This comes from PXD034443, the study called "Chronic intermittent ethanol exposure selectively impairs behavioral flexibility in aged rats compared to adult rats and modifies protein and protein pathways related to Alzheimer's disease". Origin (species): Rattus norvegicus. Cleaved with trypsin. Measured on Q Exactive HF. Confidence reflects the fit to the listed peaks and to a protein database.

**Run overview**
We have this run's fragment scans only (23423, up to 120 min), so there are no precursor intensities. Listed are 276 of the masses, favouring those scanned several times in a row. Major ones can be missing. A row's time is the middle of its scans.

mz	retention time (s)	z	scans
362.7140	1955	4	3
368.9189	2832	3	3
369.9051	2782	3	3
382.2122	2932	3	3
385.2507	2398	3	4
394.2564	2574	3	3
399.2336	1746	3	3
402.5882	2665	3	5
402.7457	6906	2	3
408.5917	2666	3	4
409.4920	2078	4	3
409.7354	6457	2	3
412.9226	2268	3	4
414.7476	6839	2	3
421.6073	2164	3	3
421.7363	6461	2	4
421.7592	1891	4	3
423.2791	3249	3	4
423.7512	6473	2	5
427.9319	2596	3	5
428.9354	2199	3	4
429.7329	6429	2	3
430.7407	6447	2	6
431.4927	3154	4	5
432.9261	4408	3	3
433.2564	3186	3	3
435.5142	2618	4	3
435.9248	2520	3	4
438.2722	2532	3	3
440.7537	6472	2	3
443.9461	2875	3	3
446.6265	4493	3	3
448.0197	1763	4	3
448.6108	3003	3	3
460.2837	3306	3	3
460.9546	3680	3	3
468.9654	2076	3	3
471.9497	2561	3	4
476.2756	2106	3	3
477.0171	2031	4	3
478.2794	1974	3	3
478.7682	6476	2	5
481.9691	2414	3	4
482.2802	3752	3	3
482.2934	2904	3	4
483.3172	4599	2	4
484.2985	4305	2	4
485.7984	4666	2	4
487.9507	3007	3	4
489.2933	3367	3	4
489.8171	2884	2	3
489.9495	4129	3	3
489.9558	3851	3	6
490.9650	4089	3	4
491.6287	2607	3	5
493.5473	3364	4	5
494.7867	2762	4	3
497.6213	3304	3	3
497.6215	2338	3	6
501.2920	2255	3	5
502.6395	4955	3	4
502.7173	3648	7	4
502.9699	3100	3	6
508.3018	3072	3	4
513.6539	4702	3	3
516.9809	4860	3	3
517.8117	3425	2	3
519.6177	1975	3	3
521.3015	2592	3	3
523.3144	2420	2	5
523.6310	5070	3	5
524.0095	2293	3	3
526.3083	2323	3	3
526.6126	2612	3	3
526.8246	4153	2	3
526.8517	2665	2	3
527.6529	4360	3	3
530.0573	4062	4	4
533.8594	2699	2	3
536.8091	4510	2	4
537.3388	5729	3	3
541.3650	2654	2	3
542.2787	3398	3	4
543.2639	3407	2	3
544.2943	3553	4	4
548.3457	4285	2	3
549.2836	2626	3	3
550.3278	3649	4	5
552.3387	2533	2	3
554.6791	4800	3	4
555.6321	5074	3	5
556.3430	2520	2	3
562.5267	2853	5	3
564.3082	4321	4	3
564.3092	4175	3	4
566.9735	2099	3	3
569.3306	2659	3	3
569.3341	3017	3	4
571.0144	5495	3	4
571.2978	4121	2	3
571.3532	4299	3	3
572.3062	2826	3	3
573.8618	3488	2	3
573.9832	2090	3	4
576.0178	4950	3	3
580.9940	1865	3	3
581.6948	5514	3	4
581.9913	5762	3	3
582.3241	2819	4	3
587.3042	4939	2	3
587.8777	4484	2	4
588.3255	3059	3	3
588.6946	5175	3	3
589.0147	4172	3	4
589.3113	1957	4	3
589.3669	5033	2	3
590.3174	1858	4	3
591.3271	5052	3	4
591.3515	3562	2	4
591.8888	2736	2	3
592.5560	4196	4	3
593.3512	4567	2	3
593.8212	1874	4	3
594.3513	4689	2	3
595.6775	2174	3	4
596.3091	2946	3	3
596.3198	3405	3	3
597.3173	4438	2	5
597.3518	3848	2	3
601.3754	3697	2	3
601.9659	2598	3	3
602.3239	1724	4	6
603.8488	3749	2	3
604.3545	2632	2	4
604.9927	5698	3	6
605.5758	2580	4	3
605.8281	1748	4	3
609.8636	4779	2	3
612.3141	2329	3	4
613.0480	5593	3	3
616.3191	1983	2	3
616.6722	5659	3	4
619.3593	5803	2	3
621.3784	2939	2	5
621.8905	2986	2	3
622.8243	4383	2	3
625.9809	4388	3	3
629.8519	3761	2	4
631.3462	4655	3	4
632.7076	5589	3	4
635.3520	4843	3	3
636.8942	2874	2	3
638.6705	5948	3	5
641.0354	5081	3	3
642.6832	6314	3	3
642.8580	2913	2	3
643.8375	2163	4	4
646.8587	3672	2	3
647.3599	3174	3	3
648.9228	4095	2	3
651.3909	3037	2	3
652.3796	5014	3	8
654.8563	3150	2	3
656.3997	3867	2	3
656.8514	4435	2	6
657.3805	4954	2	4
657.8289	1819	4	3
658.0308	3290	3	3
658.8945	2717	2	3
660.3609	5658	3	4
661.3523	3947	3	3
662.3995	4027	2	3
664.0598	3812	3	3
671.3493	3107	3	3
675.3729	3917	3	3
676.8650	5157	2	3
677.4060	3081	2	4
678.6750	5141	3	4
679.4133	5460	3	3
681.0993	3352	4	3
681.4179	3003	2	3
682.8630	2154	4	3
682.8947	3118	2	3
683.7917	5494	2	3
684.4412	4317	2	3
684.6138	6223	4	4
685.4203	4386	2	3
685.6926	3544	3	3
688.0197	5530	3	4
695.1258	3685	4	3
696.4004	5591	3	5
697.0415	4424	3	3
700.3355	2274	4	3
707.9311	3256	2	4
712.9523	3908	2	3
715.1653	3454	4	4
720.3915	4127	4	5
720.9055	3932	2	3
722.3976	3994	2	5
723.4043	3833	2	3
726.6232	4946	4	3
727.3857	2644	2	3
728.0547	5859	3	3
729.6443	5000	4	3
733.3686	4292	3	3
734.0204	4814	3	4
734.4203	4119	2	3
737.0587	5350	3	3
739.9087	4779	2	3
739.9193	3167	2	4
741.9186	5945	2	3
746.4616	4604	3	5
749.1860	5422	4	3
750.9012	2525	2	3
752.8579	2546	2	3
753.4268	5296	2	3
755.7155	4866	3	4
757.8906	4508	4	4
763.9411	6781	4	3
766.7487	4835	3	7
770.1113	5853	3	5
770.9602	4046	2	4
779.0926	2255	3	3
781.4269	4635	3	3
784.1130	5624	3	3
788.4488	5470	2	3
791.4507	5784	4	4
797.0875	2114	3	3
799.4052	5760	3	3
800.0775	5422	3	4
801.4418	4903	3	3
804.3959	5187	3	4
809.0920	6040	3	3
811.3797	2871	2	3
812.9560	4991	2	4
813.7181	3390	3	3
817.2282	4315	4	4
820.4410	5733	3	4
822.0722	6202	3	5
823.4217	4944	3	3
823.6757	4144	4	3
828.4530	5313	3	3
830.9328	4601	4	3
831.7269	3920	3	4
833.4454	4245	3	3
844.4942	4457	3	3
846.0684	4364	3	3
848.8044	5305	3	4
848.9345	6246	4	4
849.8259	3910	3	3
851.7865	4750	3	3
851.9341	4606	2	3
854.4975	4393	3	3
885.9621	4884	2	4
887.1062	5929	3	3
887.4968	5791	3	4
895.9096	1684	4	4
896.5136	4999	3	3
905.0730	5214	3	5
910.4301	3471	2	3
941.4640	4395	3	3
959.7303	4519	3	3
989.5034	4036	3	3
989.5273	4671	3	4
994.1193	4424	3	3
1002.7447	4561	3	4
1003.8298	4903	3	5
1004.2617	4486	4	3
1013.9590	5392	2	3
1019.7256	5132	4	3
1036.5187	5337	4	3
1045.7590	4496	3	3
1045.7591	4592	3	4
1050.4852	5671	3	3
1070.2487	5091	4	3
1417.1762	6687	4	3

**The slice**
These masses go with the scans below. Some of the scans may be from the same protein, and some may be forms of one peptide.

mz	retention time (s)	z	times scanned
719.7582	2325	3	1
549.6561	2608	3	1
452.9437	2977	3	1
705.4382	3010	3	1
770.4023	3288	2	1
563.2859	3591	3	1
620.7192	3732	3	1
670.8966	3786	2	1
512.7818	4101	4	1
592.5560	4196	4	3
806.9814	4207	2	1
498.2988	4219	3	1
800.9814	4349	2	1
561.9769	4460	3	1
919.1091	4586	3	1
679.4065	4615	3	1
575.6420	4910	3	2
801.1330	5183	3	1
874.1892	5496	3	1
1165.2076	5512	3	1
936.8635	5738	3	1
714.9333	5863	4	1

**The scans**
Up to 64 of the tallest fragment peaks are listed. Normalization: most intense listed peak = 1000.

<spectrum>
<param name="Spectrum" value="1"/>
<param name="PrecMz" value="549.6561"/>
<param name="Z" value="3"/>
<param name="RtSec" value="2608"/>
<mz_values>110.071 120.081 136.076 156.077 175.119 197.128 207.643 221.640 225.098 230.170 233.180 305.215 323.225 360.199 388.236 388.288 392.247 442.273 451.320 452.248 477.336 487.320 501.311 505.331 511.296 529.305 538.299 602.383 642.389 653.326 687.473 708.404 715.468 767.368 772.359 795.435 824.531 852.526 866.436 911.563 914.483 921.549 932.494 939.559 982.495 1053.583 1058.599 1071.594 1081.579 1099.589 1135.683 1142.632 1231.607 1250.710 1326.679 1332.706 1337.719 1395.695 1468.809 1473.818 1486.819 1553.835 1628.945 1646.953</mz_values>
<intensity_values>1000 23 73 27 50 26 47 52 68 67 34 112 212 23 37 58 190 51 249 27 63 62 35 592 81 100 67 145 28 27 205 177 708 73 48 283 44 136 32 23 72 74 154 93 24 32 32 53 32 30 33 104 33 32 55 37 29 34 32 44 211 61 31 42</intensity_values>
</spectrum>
Candidates, best first:
- [TMTpro]-SIPIHSC[Carbamidomethyl]PK[TMTpro] (0.99)
Protein: Optineurin (Optn, Q8R5M4)
Peak identities: 110.07 [H immonium]; 225.10 [int(HS)]; 305.22 [whole tag]; 392.25 [b1]; 451.32 [y1]; 477.34 [a2]; 487.32 [b2-18]; 505.33 [b2]; 602.38 [b3]; 687.47 [a4]; 708.40 [y3]; 715.47 [b4]; 795.44 [y4]; 824.53 [a5]; 852.53 [b5]; 911.56 [a6]; 914.48 [y5-18]; 921.55 [b6-18]; 932.49 [y5]; 939.56 [b6]; 1071.59 [a7]; 1081.58 [b7-18]; 1099.59 [b7]; 1142.63 [y7]; 1646.95 [p]

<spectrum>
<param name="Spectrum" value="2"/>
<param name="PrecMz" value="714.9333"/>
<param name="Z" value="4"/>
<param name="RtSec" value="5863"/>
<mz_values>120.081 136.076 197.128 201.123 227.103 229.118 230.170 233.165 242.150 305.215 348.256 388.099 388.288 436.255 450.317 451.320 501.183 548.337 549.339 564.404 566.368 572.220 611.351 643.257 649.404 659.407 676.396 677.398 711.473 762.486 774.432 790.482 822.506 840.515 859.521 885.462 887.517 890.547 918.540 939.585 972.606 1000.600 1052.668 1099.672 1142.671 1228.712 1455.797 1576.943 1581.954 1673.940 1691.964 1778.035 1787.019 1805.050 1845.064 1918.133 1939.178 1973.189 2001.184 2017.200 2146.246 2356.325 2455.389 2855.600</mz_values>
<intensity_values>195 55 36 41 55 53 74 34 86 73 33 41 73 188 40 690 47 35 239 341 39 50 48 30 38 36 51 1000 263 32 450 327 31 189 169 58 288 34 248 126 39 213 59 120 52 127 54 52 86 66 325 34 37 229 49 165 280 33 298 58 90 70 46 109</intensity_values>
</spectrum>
Candidates, best first:
- [TMTpro]-MLQIQPEK[TMTpro]DIIVEFIK[TMTpro] (0.99)
Protein: Pre-mRNA-splicing factor 38B (Prpf38a, D3ZGL5)
Peak identities: 120.08 [F immonium]; 201.12 [int(DI-28)]; 227.10 [int(PE)]; 229.12 [int(DI)]; 242.15 [int(LQ)]; 305.22 [whole tag]; 436.26 [b1]; 451.32 [y1]; 548.34 [int(K[TMTpro]D)]; 549.34 [b2]; 564.40 [y2]; 649.40 [a3]; 659.41 [int(PEK[TMTpro])]; 677.40 [b3]; 711.47 [y3]; 762.49 [a4]; 774.43 [int(PEK[TMTpro]D)]; 790.48 [b4]; 822.51 [y4-18]; 840.52 [y4]; 887.52 [int(PEK[TMTpro]DI)]; 890.55 [a5]; 918.54 [b5]; 939.59 [y5]; 1000.60 [b12-17^2]; 1052.67 [y6]; 1576.94 [b8]; 1673.94 [b9-18]; 1691.96 [b9]; 1805.05 [b10]; 1918.13 [b11]; 1939.18 [y11]; 2017.20 [b12]; 2146.25 [b13]

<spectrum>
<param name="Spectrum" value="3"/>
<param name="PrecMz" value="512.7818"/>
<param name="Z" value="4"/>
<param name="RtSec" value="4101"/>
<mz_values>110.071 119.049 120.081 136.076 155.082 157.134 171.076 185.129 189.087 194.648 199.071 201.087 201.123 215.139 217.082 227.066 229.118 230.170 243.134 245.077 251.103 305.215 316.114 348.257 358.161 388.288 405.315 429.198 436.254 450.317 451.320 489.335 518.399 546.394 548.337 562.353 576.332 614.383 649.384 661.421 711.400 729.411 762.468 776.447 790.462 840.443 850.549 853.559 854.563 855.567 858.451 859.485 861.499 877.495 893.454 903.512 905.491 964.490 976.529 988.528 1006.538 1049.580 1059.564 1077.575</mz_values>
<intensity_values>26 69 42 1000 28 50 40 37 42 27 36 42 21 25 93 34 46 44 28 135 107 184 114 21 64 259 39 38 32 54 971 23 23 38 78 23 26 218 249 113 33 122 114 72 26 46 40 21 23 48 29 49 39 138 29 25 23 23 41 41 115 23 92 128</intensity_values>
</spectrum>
Candidates, best first:
- TDK[TMTpro]LDEALEDYK[TMTpro] (0.99)
Protein: Tetratricopeptide repeat domain 1 (Ttc1, A0ABK0LFF9)
Peak identities: 136.08 [Y immonium]; 157.13 [int(AL-28)]; 185.13 [int(AL)]; 189.09 [a2]; 199.07 [b2-18]; 201.09 [int(EA)]; 201.12 [int(LD-28)]; 215.14 [int(LE-28)]; 217.08 [b2]; 227.07 [int(DE-18)]; 229.12 [int(LD)]; 243.13 [int(LE)]; 245.08 [int(DE)]; 305.22 [whole tag]; 316.11 [int(DEA)]; 358.16 [int(LDE)]; 429.20 [int(LDEA)]; 451.32 [y1]; 518.40 [int(K[TMTpro]L-28)]; 546.39 [int(K[TMTpro]L)]; 548.34 [int(DK[TMTpro])]; 614.38 [y2]; 649.38 [b3]; 661.42 [int(DK[TMTpro]L)]; 711.40 [y3-18]; 729.41 [y3]; 762.47 [b4]; 776.45 [int(DK[TMTpro]LD)]; 790.46 [int(K[TMTpro]LDE)]; 840.44 [y4-18]; 858.45 [y4]; 859.49 [b5-18]; 877.50 [b5]; 988.53 [b6-18]; 1006.54 [b6]; 1049.58 [a7]; 1059.56 [b7-18]; 1077.58 [b7]

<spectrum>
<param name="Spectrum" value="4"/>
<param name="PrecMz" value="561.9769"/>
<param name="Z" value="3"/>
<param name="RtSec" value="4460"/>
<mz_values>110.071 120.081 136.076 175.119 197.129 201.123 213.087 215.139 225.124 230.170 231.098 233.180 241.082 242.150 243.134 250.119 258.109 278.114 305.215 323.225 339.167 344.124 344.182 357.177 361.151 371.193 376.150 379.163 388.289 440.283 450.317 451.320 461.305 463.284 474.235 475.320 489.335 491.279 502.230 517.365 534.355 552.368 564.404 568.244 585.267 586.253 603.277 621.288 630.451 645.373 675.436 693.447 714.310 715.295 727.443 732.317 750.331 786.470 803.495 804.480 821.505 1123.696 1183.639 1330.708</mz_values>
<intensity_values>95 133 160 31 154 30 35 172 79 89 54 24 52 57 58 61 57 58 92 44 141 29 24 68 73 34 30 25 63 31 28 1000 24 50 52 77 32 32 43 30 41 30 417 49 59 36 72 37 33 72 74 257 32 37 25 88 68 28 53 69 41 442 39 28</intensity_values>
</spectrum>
Candidates, best first:
- ELNYTELQELK[TMTpro] (0.99)
Protein: TBC1 domain family member 24 (Tbc1d24, A0A0G2K5B0)
Peak identities: 136.08 [Y immonium]; 213.09 [int(TE-18)]; 215.14 [a2]; 225.12 [b2-18]; 231.10 [int(TE)]; 242.15 [int(LQ)]; 243.13 [b2]; 250.12 [int(NY-28)]; 258.11 [int(QE)]; 278.11 [int(NY)]; 305.22 [whole tag]; 339.17 [b3-18]; 344.18 [int(TEL)]; 357.18 [b3]; 361.15 [int(NYT-18)]; 371.19 [int(ELQ)]; 379.16 [int(NYT)]; 451.32 [y1]; 502.23 [b4-18]; 564.40 [y2]; 603.28 [b5-18]; 621.29 [b5]; 675.44 [y3-18]; 693.45 [y3]; 732.32 [b6-18]; 750.33 [b6]; 803.50 [y4-18]; 804.48 [y4-17]; 821.51 [y4]

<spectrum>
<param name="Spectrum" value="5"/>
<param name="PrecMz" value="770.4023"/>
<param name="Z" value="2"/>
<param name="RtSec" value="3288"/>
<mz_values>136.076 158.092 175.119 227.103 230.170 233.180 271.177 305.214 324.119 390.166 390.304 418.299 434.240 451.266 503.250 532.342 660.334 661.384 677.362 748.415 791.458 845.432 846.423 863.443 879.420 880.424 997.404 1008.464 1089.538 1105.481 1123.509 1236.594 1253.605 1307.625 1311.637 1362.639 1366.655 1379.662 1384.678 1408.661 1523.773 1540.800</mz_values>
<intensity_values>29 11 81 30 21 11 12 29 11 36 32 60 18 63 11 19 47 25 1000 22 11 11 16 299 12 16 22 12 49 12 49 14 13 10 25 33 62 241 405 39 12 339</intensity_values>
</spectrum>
Candidates, best first:
- [TMTpro]-INESDPEYLR (0.99)
Protein: Gamma-adducin (Add3, Q62847)
Peak identities: 136.08 [Y immonium]; 158.09 [y1-17]; 175.12 [y1]; 227.10 [int(PE)]; 271.18 [y2-17]; 305.21 [whole tag]; 390.17 [int(PEY)]; 390.30 [a1]; 418.30 [b1]; 434.24 [y3-17]; 451.27 [y3]; 503.25 [int(PEYL)]; 532.34 [b2]; 660.33 [y5-17]; 661.38 [b3]; 677.36 [y5]; 748.42 [b4]; 845.43 [b5-18]; 846.42 [b5-17]; 863.44 [b5]; 879.42 [y7]; 1008.46 [y8]; 1089.54 [b7]; 1105.48 [y9-17]

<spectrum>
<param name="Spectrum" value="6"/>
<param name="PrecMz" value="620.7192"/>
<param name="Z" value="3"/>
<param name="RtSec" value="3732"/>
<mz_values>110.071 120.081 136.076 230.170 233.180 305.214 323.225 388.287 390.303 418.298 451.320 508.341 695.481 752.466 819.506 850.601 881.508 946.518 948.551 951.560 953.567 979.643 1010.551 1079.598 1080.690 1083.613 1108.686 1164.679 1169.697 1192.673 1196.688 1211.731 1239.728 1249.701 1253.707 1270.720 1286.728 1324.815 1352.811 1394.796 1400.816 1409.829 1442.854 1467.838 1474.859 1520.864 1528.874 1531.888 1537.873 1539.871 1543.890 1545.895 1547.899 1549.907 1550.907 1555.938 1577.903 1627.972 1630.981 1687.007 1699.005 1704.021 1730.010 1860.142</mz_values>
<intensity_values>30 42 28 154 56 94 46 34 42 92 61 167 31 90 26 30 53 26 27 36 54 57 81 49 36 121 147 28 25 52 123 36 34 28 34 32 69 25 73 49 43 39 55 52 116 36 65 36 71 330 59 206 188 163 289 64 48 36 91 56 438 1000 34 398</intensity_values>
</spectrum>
Candidates, best first:
- [TMTpro]-LK[TMTpro]EEMLGK[TMTpro] (0.99)
Protein: Tetratricopeptide repeat domain 1 (Ttc1, A0ABK0LFF9)
Peak identities: 305.21 [whole tag]; 390.30 [a1]; 418.30 [b1]; 451.32 [y1]; 508.34 [y2]; 752.47 [y4]; 850.60 [b2]; 881.51 [y5]; 979.64 [b3]; 1010.55 [y6]; 1080.69 [a4]; 1108.69 [b4]; 1211.73 [a5]; 1239.73 [b5]; 1324.82 [a6]; 1352.81 [b6]; 1409.83 [b7]; 1442.85 [y7]; 1860.14 [p]

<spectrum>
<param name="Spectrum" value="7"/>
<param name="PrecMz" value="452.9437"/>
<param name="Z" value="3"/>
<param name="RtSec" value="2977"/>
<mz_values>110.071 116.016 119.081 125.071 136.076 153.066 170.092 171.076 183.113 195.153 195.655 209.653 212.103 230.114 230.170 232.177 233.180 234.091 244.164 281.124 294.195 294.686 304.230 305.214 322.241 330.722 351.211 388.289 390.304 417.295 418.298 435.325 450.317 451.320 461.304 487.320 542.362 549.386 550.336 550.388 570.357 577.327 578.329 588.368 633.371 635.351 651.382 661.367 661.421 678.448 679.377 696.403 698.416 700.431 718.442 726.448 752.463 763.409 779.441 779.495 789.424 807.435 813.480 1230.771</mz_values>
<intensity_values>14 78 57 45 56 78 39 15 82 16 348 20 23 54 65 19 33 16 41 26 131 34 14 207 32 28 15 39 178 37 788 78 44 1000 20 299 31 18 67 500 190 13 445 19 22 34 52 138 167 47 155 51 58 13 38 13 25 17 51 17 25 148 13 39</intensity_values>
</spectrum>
Candidates, best first:
- [TMTpro]-IC[Carbamidomethyl]GSALK[TMTpro] (0.40)
- [TMTpro]-LC[Carbamidomethyl]GSALK[TMTpro] (0.40)
Leucine and isoleucine cannot be told apart here.
Protein: Ribosome-releasing factor 2, mitochondrial (Gfm2, Q5BJP6) (or a close relative), if the peptide is right
Peak identities (top candidate): 305.21 [whole tag]; 390.30 [a1]; 418.30 [b1]; 451.32 [y1]; 550.34 [a2]; 578.33 [b2]; 635.35 [b3]; 779.50 [y5]

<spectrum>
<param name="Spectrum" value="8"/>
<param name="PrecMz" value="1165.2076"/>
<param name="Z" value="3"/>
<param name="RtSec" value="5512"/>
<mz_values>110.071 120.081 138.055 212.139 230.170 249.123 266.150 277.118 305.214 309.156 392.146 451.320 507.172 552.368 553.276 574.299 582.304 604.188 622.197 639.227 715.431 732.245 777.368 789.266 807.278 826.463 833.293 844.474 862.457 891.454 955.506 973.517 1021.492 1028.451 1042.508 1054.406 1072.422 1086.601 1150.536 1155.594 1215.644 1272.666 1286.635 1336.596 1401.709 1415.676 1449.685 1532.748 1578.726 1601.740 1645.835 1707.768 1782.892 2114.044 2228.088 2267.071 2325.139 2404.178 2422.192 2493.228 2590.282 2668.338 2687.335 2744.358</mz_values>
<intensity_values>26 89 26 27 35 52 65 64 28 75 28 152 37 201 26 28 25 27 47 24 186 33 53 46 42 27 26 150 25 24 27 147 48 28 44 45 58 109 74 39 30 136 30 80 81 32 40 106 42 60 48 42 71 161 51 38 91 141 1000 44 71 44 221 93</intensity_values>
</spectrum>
Candidates, best first:
- FEDDDQGPPAPPNPFSHLMEGELEEYTK[TMTpro] (0.99)
Protein: Gamma-adducin (Add3, Q62847)
Peak identities: 110.07 [H immonium]; 120.08 [F immonium]; 249.12 [a2]; 266.15 [int(PPA)]; 277.12 [b2]; 305.21 [whole tag]; 309.16 [int(PPN)]; 392.15 [b3]; 451.32 [y1]; 507.17 [b4]; 552.37 [y2]; 553.28 [int(PPNPF)]; 574.30 [int(PPAPPN)]; 582.30 [int(PFSHL)]; 604.19 [b5-18]; 622.20 [b5]; 715.43 [y3]; 732.25 [b6-18]; 789.27 [b7-18]; 807.28 [b7]; 826.46 [y4-18]; 844.47 [y4]; 955.51 [y5-18]; 973.52 [y5]; 1054.41 [b10-18]; 1072.42 [b10]; 1086.60 [y6]; 1215.64 [y7]; 1272.67 [y8]; 1286.64 [y20-18^2]; 1401.71 [y9]; 1532.75 [y10]; 1645.84 [y11]; 1782.89 [y12]; 2114.04 [y15]; 2228.09 [y16]; 2325.14 [y17]; 2404.18 [y18-18]; 2422.19 [y18]; 2493.23 [y19]; 2590.28 [y20]; 2687.34 [y21]; 2744.36 [y22]

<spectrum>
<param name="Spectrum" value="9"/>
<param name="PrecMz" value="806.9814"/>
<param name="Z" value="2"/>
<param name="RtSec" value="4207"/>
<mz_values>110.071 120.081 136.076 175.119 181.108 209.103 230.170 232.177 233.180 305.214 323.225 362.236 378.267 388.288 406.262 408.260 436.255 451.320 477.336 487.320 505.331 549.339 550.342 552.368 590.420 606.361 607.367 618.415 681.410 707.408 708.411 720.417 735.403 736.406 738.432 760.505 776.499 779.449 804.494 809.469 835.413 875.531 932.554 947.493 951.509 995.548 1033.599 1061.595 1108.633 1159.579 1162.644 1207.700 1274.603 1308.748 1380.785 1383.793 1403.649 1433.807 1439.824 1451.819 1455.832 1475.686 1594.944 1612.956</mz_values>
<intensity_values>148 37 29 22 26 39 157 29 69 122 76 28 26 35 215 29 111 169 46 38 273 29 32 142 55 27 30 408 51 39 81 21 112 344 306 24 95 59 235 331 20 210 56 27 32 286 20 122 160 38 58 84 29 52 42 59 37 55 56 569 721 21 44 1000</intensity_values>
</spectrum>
Candidates, best first:
- [TMTpro]-TVLWAGETK[TMTpro] (0.99)
Protein: Auxilin (Dnajc6, A0A8I6AMT9)
Peak identities: 305.21 [whole tag]; 378.27 [a1]; 406.26 [b1]; 451.32 [y1]; 477.34 [a2]; 487.32 [b2-18]; 505.33 [b2]; 552.37 [y2]; 590.42 [a3]; 618.42 [b3]; 681.41 [y3]; 720.42 [y4-18]; 738.43 [y4]; 776.50 [a4]; 804.49 [b4]; 809.47 [y5]; 875.53 [b5]; 932.55 [b6]; 995.55 [y6]; 1033.60 [a7]; 1061.60 [b7]; 1108.63 [y7]; 1162.64 [b8]; 1207.70 [y8]; 1612.96 [p]

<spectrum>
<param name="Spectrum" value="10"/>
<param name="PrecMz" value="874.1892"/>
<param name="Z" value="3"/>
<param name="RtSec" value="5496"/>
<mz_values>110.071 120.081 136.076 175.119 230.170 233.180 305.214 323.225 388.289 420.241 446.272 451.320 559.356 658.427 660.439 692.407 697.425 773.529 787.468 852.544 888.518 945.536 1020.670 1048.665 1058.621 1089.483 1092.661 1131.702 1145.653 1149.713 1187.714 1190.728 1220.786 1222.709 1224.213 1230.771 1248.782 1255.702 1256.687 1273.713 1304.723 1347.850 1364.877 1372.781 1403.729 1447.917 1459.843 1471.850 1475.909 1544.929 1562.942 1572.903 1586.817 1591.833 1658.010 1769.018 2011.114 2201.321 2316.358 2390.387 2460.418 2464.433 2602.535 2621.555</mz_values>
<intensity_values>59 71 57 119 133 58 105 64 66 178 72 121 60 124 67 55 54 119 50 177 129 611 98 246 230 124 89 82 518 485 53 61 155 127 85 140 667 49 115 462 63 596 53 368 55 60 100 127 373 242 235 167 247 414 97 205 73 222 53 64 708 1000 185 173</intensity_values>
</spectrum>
Candidates, best first:
- [TMTpro]-DK[TMTpro]PVTVVQSIGTEVIGTLR (0.99)
Protein: Hepatic and glial cell adhesion molecule (Hepacam, A0A8I6B3X3)
Peak identities: 175.12 [y1]; 305.21 [whole tag]; 420.24 [b1]; 446.27 [y4]; 559.36 [y5]; 658.43 [y6]; 787.47 [y7]; 852.54 [b2]; 888.52 [y8]; 945.54 [y9]; 1020.67 [a4]; 1048.67 [b4]; 1058.62 [y10]; 1131.70 [b5-18]; 1145.65 [y11]; 1149.71 [b5]; 1220.79 [a6]; 1230.77 [b6-18]; 1248.78 [b6]; 1255.70 [y12-18]; 1256.69 [y12-17]; 1273.71 [y12]; 1347.85 [b7]; 1372.78 [y13]; 1447.92 [a8]; 1471.85 [y14]; 1475.91 [b8]; 1544.93 [b9-18]; 1562.94 [b9]; 1572.90 [y15]; 1658.01 [b10-18]; 1769.02 [y17]; 2201.32 [y18]

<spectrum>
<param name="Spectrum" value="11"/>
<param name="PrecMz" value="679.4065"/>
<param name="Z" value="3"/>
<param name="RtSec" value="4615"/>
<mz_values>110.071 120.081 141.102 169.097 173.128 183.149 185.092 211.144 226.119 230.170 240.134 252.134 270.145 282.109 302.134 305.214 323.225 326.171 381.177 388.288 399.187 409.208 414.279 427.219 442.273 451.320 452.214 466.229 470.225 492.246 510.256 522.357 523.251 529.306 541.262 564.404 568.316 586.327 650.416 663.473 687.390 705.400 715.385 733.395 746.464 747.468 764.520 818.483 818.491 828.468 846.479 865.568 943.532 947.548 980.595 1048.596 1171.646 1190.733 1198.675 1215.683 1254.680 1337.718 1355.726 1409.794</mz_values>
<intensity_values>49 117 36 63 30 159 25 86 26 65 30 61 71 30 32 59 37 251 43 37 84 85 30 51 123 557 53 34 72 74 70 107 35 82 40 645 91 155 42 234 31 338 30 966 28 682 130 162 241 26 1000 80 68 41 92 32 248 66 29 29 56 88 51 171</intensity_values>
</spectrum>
Candidates, best first:
- [TMTpro]-HSGFIPLDTTVLK[TMTpro] (0.99)
Protein: Auxilin (Dnajc6, A0A8I6AMT9)
Peak identities: 110.07 [H immonium]; 120.08 [F immonium]; 183.15 [int(IP-28)]; 211.14 [int(IP)]; 305.21 [whole tag]; 326.17 [int(PLD)]; 414.28 [a1]; 427.22 [int(PLDT)]; 442.27 [b1]; 451.32 [y1]; 529.31 [b2]; 564.40 [y2]; 568.32 [b3-18]; 586.33 [b3]; 663.47 [y3]; 705.40 [a4]; 715.39 [b4-18]; 733.40 [b4]; 764.52 [y4]; 818.48 [a5]; 828.47 [b5-18]; 846.48 [b5]; 865.57 [y5]; 943.53 [b6]; 980.60 [y6]; 1171.65 [b8]; 1190.73 [y8]; 1254.68 [b9-18]; 1355.73 [b10-18]

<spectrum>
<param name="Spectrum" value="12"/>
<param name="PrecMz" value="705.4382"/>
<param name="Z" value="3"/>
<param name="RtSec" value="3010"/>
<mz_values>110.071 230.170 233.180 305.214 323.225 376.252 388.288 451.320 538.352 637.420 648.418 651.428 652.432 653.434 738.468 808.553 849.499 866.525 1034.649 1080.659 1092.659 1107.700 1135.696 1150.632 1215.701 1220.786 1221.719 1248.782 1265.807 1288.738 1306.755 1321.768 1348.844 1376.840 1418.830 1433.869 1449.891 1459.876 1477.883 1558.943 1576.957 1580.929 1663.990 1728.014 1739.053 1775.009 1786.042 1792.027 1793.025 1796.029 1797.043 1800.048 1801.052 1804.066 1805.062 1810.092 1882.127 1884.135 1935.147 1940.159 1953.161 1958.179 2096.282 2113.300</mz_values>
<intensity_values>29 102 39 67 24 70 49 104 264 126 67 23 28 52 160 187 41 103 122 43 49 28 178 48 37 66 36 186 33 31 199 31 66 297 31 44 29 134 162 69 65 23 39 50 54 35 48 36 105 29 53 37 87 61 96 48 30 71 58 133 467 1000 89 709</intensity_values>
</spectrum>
Candidates, best first:
- [TMTpro]-AK[TMTpro]PETLQTVSK[TMTpro] (0.99)
Protein: Endosomal transmembrane epsin interactor 2 (Entrep2, A0ABK0LRU4)
Peak identities: 305.21 [whole tag]; 376.25 [b1]; 451.32 [y1]; 538.35 [y2]; 637.42 [y3]; 738.47 [y4]; 808.55 [b2]; 849.50 [y5-17]; 866.53 [y5]; 1034.65 [b4]; 1080.66 [y7]; 1107.70 [a5]; 1135.70 [b5]; 1220.79 [a6]; 1248.78 [b6]; 1288.74 [y9-18]; 1306.76 [y9]; 1348.84 [a7]; 1376.84 [b7]; 1449.89 [a8]; 1459.88 [b8-18]; 1477.88 [b8]; 1558.94 [b9-18]; 1576.96 [b9]; 1663.99 [b10]; 1739.05 [y10]

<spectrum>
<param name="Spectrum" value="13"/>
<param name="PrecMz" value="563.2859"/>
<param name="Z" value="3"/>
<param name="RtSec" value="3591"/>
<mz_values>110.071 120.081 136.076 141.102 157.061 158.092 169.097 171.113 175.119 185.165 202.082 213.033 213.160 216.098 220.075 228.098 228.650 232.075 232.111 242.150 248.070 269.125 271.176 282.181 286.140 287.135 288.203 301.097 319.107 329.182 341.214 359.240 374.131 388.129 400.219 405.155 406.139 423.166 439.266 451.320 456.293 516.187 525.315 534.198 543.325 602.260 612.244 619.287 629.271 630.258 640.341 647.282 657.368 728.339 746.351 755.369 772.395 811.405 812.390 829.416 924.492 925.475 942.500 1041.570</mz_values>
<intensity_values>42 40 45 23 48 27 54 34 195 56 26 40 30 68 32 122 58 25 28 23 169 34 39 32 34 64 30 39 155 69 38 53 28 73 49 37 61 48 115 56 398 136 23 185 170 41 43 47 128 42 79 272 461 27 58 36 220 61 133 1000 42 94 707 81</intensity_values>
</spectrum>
Candidates, best first:
- SC[Carbamidomethyl]ASQLVLGDNSPALR (0.99)
Protein: Aspartate aminotransferase, cytoplasmic (Got1, P13221)
Peak identities: 141.10 [int(PA-28)]; 158.09 [y1-17]; 169.10 [int(PA)]; 171.11 [int(LG)]; 175.12 [y1]; 185.17 [int(LV-28)]; 202.08 [int(NS)]; 213.16 [int(LV)]; 216.10 [int(SQ)]; 220.08 [a2]; 228.65 [y4^2]; 232.08 [int(C[Carbamidomethyl]A)]; 242.15 [int(QL)]; 248.07 [b2]; 269.13 [int(ASQ-18)]; 271.18 [y2-17]; 282.18 [int(PAL)]; 286.14 [int(LGD)]; 287.14 [int(ASQ)]; 288.20 [y2]; 301.10 [b3-18]; 319.11 [b3]; 329.18 [int(SQL)]; 359.24 [y3]; 374.13 [int(GDNS)]; 388.13 [b4-18]; 400.22 [int(ASQL)]; 406.14 [b4]; 439.27 [y4-17]; 456.29 [y4]; 516.19 [b5-18]; 525.32 [y5-18]; 534.20 [b5]; 543.33 [y5]; 619.29 [a6]; 629.27 [b6-18]; 630.26 [b6-17]; 640.34 [y6-17]; 647.28 [b6]; 657.37 [y6]; 728.34 [b7-18]; 746.35 [b7]; 755.37 [y7-17]; 772.40 [y7]; 811.41 [y8-18]; 812.39 [y8-17]; 829.42 [y8]; 924.49 [y9-18]; 925.48 [y9-17]; 942.50 [y9]; 1041.57 [y10]

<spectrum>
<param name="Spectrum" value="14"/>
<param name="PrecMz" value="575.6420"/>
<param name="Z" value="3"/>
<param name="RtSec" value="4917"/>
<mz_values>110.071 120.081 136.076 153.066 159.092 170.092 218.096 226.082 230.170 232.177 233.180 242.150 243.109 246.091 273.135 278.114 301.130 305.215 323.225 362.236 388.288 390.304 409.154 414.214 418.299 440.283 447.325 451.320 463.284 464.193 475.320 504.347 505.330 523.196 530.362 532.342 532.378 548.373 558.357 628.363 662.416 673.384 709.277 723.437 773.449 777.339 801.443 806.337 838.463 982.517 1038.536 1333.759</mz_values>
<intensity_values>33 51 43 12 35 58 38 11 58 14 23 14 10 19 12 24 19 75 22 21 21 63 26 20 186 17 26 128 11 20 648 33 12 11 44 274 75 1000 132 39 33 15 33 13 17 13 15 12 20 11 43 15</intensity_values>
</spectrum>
Candidates, best first:
- NMYNWLLQNPK[TMTpro] (0.99)
Protein: Auxilin (Dnajc6, A0A8I6AMT9)
Peak identities: 136.08 [Y immonium]; 159.09 [W immonium]; 218.10 [a2]; 246.09 [b2]; 305.22 [whole tag]; 409.15 [b3]; 414.21 [int(NWL)]; 451.32 [y1]; 464.19 [int(YNW)]; 523.20 [b4]; 530.36 [y2-18]; 548.37 [y2]; 662.42 [y3]; 709.28 [b5]; 773.45 [y4-17]

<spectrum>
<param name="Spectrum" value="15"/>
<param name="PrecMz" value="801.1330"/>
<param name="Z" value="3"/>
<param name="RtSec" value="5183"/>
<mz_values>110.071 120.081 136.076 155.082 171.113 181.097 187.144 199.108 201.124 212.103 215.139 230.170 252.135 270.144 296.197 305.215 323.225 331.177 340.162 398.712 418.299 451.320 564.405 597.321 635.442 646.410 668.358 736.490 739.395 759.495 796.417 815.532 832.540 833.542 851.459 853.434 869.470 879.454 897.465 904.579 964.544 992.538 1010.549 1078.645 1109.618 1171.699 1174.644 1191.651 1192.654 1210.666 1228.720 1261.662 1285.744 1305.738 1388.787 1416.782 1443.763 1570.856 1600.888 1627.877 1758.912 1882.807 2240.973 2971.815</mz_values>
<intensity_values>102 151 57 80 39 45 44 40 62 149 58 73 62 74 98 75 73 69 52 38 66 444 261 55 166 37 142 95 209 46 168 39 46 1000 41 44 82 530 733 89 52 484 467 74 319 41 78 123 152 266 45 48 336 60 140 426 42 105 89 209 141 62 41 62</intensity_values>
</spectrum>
Candidates, best first:
- [TMTpro]-YEAAGTLVTLSSAPTAIK[TMTpro] (0.99)
Protein: Coatomer subunit beta (Copb1, P23514)
Peak identities: 136.08 [Y immonium]; 171.11 [int(PT-28)]; 181.10 [int(PT-18)]; 187.14 [int(TL-28)]; 199.11 [int(PT)]; 201.12 [int(VT)]; 215.14 [int(TL)]; 252.14 [int(APT-18)]; 270.14 [int(APT)]; 305.22 [whole tag]; 451.32 [y1]; 564.41 [y2]; 597.32 [b2]; 635.44 [y3]; 668.36 [b3]; 736.49 [y4]; 739.40 [b4]; 796.42 [b5]; 815.53 [y5-18]; 833.54 [y5]; 869.47 [a6]; 879.45 [b6-18]; 897.47 [b6]; 904.58 [y6]; 992.54 [b7-18]; 1010.55 [b7]; 1078.65 [y8]; 1109.62 [b8]; 1192.65 [b9-18]; 1210.67 [b9]; 1305.74 [b10-18]

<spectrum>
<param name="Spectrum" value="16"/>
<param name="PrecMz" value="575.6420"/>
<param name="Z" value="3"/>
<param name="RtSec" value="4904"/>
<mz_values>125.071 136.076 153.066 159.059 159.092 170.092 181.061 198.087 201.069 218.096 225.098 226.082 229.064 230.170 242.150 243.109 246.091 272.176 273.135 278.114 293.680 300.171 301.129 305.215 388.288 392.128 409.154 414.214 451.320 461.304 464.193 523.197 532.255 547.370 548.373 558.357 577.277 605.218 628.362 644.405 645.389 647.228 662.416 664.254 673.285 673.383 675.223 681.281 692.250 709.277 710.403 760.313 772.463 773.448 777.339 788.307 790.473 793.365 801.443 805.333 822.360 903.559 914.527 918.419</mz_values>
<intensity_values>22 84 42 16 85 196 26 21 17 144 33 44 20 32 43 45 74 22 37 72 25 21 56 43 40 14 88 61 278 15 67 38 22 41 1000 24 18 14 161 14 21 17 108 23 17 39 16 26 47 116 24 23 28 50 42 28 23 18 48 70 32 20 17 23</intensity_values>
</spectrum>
Same precursor as scan 14 and at about the same time. The peaks in common include scan 14's b2, b3, b4, b5, y1, y2 and y3.
Candidates, best first:
- NMYNWLLQNPK[TMTpro] (0.99)
Protein: Auxilin (Dnajc6, A0A8I6AMT9)
Peak identities: 136.08 [Y immonium]; 159.09 [W immonium]; 218.10 [a2]; 229.06 [b2-17]; 242.15 [int(LQ)]; 243.11 [int(QN)]; 246.09 [b2]; 272.18 [int(WL-28)]; 273.14 [int(NW-28)]; 278.11 [int(YN)]; 300.17 [int(WL)]; 301.13 [int(NW)]; 305.22 [whole tag]; 392.13 [b3-17]; 409.15 [b3]; 414.21 [int(NWL)]; 451.32 [y1]; 464.19 [int(YNW)]; 523.20 [b4]; 548.37 [y2]; 577.28 [int(YNWL)]; 644.41 [y3-18]; 645.39 [y3-17]; 662.42 [y3]; 681.28 [a5]; 692.25 [b5-17]; 709.28 [b5]; 772.46 [y4-18]; 773.45 [y4-17]; 790.47 [y4]; 805.33 [b6-17]; 822.36 [b6]; 903.56 [y5]; 918.42 [b7-17]

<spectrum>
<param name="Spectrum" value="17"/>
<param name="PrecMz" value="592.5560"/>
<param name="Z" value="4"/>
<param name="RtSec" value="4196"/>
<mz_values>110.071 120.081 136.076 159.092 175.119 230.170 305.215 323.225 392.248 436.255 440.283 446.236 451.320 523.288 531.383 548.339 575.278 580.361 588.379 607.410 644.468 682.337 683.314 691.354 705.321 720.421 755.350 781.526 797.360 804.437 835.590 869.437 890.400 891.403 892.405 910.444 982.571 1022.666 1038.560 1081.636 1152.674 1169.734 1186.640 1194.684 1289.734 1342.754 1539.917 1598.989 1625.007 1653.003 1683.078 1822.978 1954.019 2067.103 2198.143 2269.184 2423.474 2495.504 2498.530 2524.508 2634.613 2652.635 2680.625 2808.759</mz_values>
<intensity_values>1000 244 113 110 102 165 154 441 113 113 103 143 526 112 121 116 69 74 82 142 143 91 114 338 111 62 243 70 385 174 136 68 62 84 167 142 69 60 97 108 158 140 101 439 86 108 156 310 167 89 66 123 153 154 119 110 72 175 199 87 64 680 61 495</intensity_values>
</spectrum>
Candidates, best first: none found

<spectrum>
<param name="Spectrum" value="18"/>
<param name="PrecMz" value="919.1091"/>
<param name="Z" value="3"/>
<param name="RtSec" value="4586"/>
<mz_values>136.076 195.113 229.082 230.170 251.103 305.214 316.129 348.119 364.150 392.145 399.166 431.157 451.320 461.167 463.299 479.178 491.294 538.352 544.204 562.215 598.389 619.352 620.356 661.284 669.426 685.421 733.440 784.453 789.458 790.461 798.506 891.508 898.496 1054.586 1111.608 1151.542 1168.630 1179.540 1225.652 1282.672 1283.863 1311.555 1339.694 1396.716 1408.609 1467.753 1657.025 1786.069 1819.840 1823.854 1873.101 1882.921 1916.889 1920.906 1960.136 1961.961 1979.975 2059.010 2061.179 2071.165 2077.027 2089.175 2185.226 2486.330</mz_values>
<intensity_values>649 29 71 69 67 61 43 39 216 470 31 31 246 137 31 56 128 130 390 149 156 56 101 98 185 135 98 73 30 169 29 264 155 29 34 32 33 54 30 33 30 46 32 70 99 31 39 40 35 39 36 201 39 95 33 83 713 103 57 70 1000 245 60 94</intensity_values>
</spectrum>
Candidates, best first:
- [Acetyl]-ADYSTVPPPSSGSAGGGGGGGVNDAFK[TMTpro] (0.99)
Protein: Far upstream element-binding protein 1 (Fubp1, Q32PX7)
Peak identities: 136.08 [Y immonium]; 195.11 [int(PP)]; 229.08 [b2]; 251.10 [int(YS)]; 305.21 [whole tag]; 364.15 [a3]; 392.15 [b3]; 451.32 [y1]; 461.17 [b4-18]; 479.18 [b4]; 562.22 [b5-18]; 598.39 [y2]; 661.28 [b6-18]; 669.43 [y3]; 784.45 [y4]; 898.50 [y5]; 1054.59 [y7]; 1111.61 [y8]; 1168.63 [y9]; 1225.65 [y10]; 1282.67 [y11]; 1339.69 [y12]; 1396.72 [y13]; 1467.75 [y14]; 1882.92 [y19]; 1961.96 [y20-18]; 1979.98 [y20]; 2059.01 [y21-18]; 2077.03 [y21]

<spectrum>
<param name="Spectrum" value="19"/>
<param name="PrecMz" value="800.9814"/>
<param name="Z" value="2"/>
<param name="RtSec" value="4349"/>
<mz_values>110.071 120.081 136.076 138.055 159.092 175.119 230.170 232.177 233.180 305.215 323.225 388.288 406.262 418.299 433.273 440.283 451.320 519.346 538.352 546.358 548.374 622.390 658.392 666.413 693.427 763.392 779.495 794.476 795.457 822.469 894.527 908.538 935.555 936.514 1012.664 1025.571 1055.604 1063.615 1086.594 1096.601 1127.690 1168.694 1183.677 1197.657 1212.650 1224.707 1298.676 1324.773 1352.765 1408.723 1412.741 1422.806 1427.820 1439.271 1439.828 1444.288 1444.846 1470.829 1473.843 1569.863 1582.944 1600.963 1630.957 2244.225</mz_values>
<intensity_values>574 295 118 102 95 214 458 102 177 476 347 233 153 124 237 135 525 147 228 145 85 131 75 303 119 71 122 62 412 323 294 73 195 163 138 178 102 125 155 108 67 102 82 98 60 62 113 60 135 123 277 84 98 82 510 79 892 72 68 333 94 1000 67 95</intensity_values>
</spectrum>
Candidates, best first:
- [TMTpro]-QLFEIQSK[TMTpro] (0.99)
Protein: Optineurin (Optn, Q8R5M4)
Peak identities: 120.08 [F immonium]; 305.22 [whole tag]; 433.27 [b1]; 451.32 [y1]; 538.35 [y2]; 546.36 [b2]; 666.41 [y3]; 693.43 [b3]; 779.50 [y4]; 794.48 [a4]; 822.47 [b4]; 908.54 [y5]; 935.56 [b5]; 1055.60 [y6]; 1063.62 [b6]; 1168.69 [y7]; 1600.96 [p]

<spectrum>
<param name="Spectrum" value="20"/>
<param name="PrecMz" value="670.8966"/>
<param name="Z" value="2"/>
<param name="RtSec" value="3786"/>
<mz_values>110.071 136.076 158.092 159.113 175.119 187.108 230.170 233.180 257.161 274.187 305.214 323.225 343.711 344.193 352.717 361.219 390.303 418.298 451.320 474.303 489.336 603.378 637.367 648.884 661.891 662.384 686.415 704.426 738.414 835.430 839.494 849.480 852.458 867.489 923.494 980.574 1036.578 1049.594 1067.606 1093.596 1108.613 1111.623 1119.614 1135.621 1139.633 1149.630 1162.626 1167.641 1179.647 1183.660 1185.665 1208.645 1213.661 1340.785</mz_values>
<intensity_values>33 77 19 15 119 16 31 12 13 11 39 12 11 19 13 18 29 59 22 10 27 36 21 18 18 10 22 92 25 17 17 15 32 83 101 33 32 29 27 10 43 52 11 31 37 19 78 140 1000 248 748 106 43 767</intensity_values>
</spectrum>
Candidates, best first:
- [TMTpro]-LANTYISVR (0.99)
Protein: Gamma-adducin (Add3, Q62847)
Peak identities: 136.08 [Y immonium]; 158.09 [y1-17]; 175.12 [y1]; 257.16 [y2-17]; 274.19 [y2]; 305.21 [whole tag]; 344.19 [y3-17]; 361.22 [y3]; 390.30 [a1]; 418.30 [b1]; 474.30 [y4]; 489.34 [b2]; 603.38 [b3]; 637.37 [y5]; 661.89 [p-18^2]; 662.38 [p-17^2]; 686.42 [b4-18]; 704.43 [b4]; 738.41 [y6]; 835.43 [y7-17]; 839.49 [a5]; 849.48 [b5-18]; 852.46 [y7]; 867.49 [b5]; 923.49 [y8]; 980.57 [b6]; 1049.59 [b7-18]; 1067.61 [b7]; 1340.79 [p]

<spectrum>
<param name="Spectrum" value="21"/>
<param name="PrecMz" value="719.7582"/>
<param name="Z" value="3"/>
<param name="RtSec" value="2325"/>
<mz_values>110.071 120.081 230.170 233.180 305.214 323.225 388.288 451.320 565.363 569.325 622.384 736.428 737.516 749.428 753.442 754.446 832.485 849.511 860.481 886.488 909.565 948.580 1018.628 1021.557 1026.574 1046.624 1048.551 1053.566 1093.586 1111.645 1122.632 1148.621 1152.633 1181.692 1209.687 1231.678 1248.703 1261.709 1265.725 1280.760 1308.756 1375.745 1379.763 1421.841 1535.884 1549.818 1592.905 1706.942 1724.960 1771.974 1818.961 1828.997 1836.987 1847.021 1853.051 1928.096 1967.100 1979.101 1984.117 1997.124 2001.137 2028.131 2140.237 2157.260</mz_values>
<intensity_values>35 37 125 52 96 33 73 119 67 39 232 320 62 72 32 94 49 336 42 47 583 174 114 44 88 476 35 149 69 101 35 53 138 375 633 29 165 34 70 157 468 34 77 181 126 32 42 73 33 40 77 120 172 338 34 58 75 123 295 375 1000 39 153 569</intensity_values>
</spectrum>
Candidates, best first:
- [TMTpro]-K[TMTpro]GDHYVLNGNK[TMTpro] (0.99)
Protein: Isovaleryl-CoA dehydrogenase, mitochondrial (Ivd, P12007)
Peak identities: 110.07 [H immonium]; 305.21 [whole tag]; 451.32 [y1]; 565.36 [y2]; 622.38 [y3]; 736.43 [y4]; 737.52 [b1]; 832.49 [y5-17]; 849.51 [y5]; 909.57 [b3]; 948.58 [y6]; 1018.63 [a4]; 1046.62 [b4]; 1111.65 [y7]; 1181.69 [a5]; 1209.69 [b5]; 1231.68 [y8-17]; 1248.70 [y8]; 1280.76 [a6]; 1308.76 [b6]; 1421.84 [b7]; 1535.88 [b8]; 1592.91 [b9]; 1706.94 [b10]; 2157.26 [p]

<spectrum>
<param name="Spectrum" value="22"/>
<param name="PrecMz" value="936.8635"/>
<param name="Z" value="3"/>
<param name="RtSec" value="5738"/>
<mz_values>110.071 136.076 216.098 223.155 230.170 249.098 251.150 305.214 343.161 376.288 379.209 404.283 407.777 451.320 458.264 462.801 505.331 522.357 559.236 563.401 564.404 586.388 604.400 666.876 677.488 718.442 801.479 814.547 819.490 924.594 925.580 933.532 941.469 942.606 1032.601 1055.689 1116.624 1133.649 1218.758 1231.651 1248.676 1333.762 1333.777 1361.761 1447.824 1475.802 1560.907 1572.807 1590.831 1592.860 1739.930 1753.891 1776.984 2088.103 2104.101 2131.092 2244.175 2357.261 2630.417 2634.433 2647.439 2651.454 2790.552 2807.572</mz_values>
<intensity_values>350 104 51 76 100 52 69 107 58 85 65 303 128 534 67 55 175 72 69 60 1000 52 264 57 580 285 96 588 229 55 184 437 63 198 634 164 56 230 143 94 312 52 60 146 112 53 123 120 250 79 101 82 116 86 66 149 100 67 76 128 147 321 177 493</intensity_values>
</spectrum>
Candidates, best first:
- [TMTpro]-VTVNTNVTDLNDYLQHILK[TMTpro] (0.99)
Protein: Coatomer subunit beta (Copb1, P23514)
Peak identities: 110.07 [H immonium]; 136.08 [Y immonium]; 216.10 [int(NT)]; 223.16 [int(HI-28)]; 251.15 [int(HI)]; 305.21 [whole tag]; 343.16 [int(DLN)]; 376.29 [a1]; 379.21 [int(LQH)]; 404.28 [b1]; 407.78 [y4^2]; 451.32 [y1]; 505.33 [b2]; 564.40 [y2]; 586.39 [b3-18]; 604.40 [b3]; 677.49 [y3]; 718.44 [b4]; 801.48 [b5-18]; 814.55 [y4]; 819.49 [b5]; 925.58 [y5-17]; 933.53 [b6]; 942.61 [y5]; 1032.60 [b7]; 1055.69 [y6]; 1116.62 [b8-17]; 1133.65 [b8]; 1218.76 [y7]; 1231.65 [b9-17]; 1248.68 [b9]; 1333.76 [a10]; 1333.78 [y8]; 1361.76 [b10]; 1447.82 [y9]; 1475.80 [b11]; 1560.91 [y10]; 1572.81 [b12-18]; 1590.83 [b12]; 1753.89 [b13]; 1776.98 [y12]

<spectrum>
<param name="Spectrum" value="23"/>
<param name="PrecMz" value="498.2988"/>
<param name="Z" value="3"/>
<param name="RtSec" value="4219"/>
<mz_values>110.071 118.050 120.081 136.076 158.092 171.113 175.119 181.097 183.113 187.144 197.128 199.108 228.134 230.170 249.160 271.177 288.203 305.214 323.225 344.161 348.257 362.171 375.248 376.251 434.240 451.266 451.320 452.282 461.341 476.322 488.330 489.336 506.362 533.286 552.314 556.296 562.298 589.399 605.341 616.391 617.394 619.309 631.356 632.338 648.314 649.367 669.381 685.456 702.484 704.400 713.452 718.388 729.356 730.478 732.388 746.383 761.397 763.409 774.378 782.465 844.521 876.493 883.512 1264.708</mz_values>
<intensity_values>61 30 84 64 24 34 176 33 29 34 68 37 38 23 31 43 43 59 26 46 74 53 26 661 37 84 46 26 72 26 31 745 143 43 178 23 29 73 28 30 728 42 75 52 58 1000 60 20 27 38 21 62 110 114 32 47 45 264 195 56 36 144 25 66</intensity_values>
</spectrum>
Candidates, best first:
- [TMTpro]-AIQLNPTYIR (0.99)
Protein: Tetratricopeptide repeat domain 1 (Ttc1, A0ABK0LFF9)
Peak identities: 136.08 [Y immonium]; 158.09 [y1-17]; 171.11 [int(PT-28)]; 175.12 [y1]; 181.10 [int(PT-18)]; 199.11 [int(PT)]; 228.13 [int(LN)]; 271.18 [y2-17]; 288.20 [y2]; 305.21 [whole tag]; 344.16 [int(PTY-18)]; 348.26 [a1]; 362.17 [int(PTY)]; 376.25 [b1]; 434.24 [y3-17]; 451.27 [y3]; 461.34 [a2]; 489.34 [b2]; 552.31 [y4]; 589.40 [a3]; 617.39 [b3]; 631.36 [y5-18]; 632.34 [y5-17]; 649.37 [y5]; 702.48 [a4]; 713.45 [b4-17]; 730.48 [b4]; 746.38 [y6-17]; 763.41 [y6]; 844.52 [b5]; 876.49 [y7]

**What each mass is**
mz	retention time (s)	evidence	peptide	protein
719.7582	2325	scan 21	[TMTpro]-K[TMTpro]GDHYVLNGNK[TMTpro]	Ivd
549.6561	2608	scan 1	[TMTpro]-SIPIHSC[Carbamidomethyl]PK[TMTpro]	Optn
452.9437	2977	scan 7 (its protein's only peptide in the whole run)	[TMTpro]-IC[Carbamidomethyl]GSALK[TMTpro] (only a guess)	Gfm2 (or a close relative), if the peptide is right (rests on one peptide)
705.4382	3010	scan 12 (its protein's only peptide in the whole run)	[TMTpro]-AK[TMTpro]PETLQTVSK[TMTpro]	Entrep2 (rests on one peptide)
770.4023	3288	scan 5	[TMTpro]-INESDPEYLR	Add3
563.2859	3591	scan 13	SC[Carbamidomethyl]ASQLVLGDNSPALR	Got1
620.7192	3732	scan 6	[TMTpro]-LK[TMTpro]EEMLGK[TMTpro]	Ttc1
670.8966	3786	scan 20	[TMTpro]-LANTYISVR	Add3
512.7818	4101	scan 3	TDK[TMTpro]LDEALEDYK[TMTpro]	Ttc1
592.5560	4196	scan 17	no label	-
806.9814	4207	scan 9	[TMTpro]-TVLWAGETK[TMTpro]	Dnajc6
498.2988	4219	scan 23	[TMTpro]-AIQLNPTYIR	Ttc1
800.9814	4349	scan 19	[TMTpro]-QLFEIQSK[TMTpro]	Optn
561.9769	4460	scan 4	ELNYTELQELK[TMTpro]	Tbc1d24
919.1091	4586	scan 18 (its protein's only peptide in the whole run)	[Acetyl]-ADYSTVPPPSSGSAGGGGGGGVNDAFK[TMTpro]	Fubp1 (rests on one peptide)
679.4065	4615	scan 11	[TMTpro]-HSGFIPLDTTVLK[TMTpro]	Dnajc6
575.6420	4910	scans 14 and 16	NMYNWLLQNPK[TMTpro]	Dnajc6
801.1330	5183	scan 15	[TMTpro]-YEAAGTLVTLSSAPTAIK[TMTpro]	Copb1
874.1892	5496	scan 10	[TMTpro]-DK[TMTpro]PVTVVQSIGTEVIGTLR	Hepacam
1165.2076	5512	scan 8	FEDDDQGPPAPPNPFSHLMEGELEEYTK[TMTpro]	Add3
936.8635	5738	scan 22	[TMTpro]-VTVNTNVTDLNDYLQHILK[TMTpro]	Copb1
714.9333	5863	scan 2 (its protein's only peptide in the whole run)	[TMTpro]-MLQIQPEK[TMTpro]DIIVEFIK[TMTpro]	Prpf38a (rests on one peptide)

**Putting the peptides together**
- Scans 1 and 19: 2 peptides of Optineurin (Optn, Q8R5M4). These scans cover residues 84-91 and 557-565 of its 585 residues.
- Scans 3, 6 and 23: 3 peptides of Tetratricopeptide repeat domain 1 (Ttc1, A0ABK0LFF9). These scans cover residues 181-190, 202-213 and 243-250 of its 323 residues.
- Scans 5, 8 and 20: 3 peptides of Gamma-adducin (Add3, Q62847). These scans cover residues 28-37, 156-164 and 540-567 of its 705 residues.
- Scans 9, 11, 14 and 16: 3 peptides of Auxilin (Dnajc6, A0A8I6AMT9). These scans cover residues 202-212, 381-393 and 897-905 of its 968 residues.
- Scans 15 and 22: 2 peptides of Coatomer subunit beta (Copb1, P23514). These scans cover residues 262-279 and 853-871 of its 953 residues.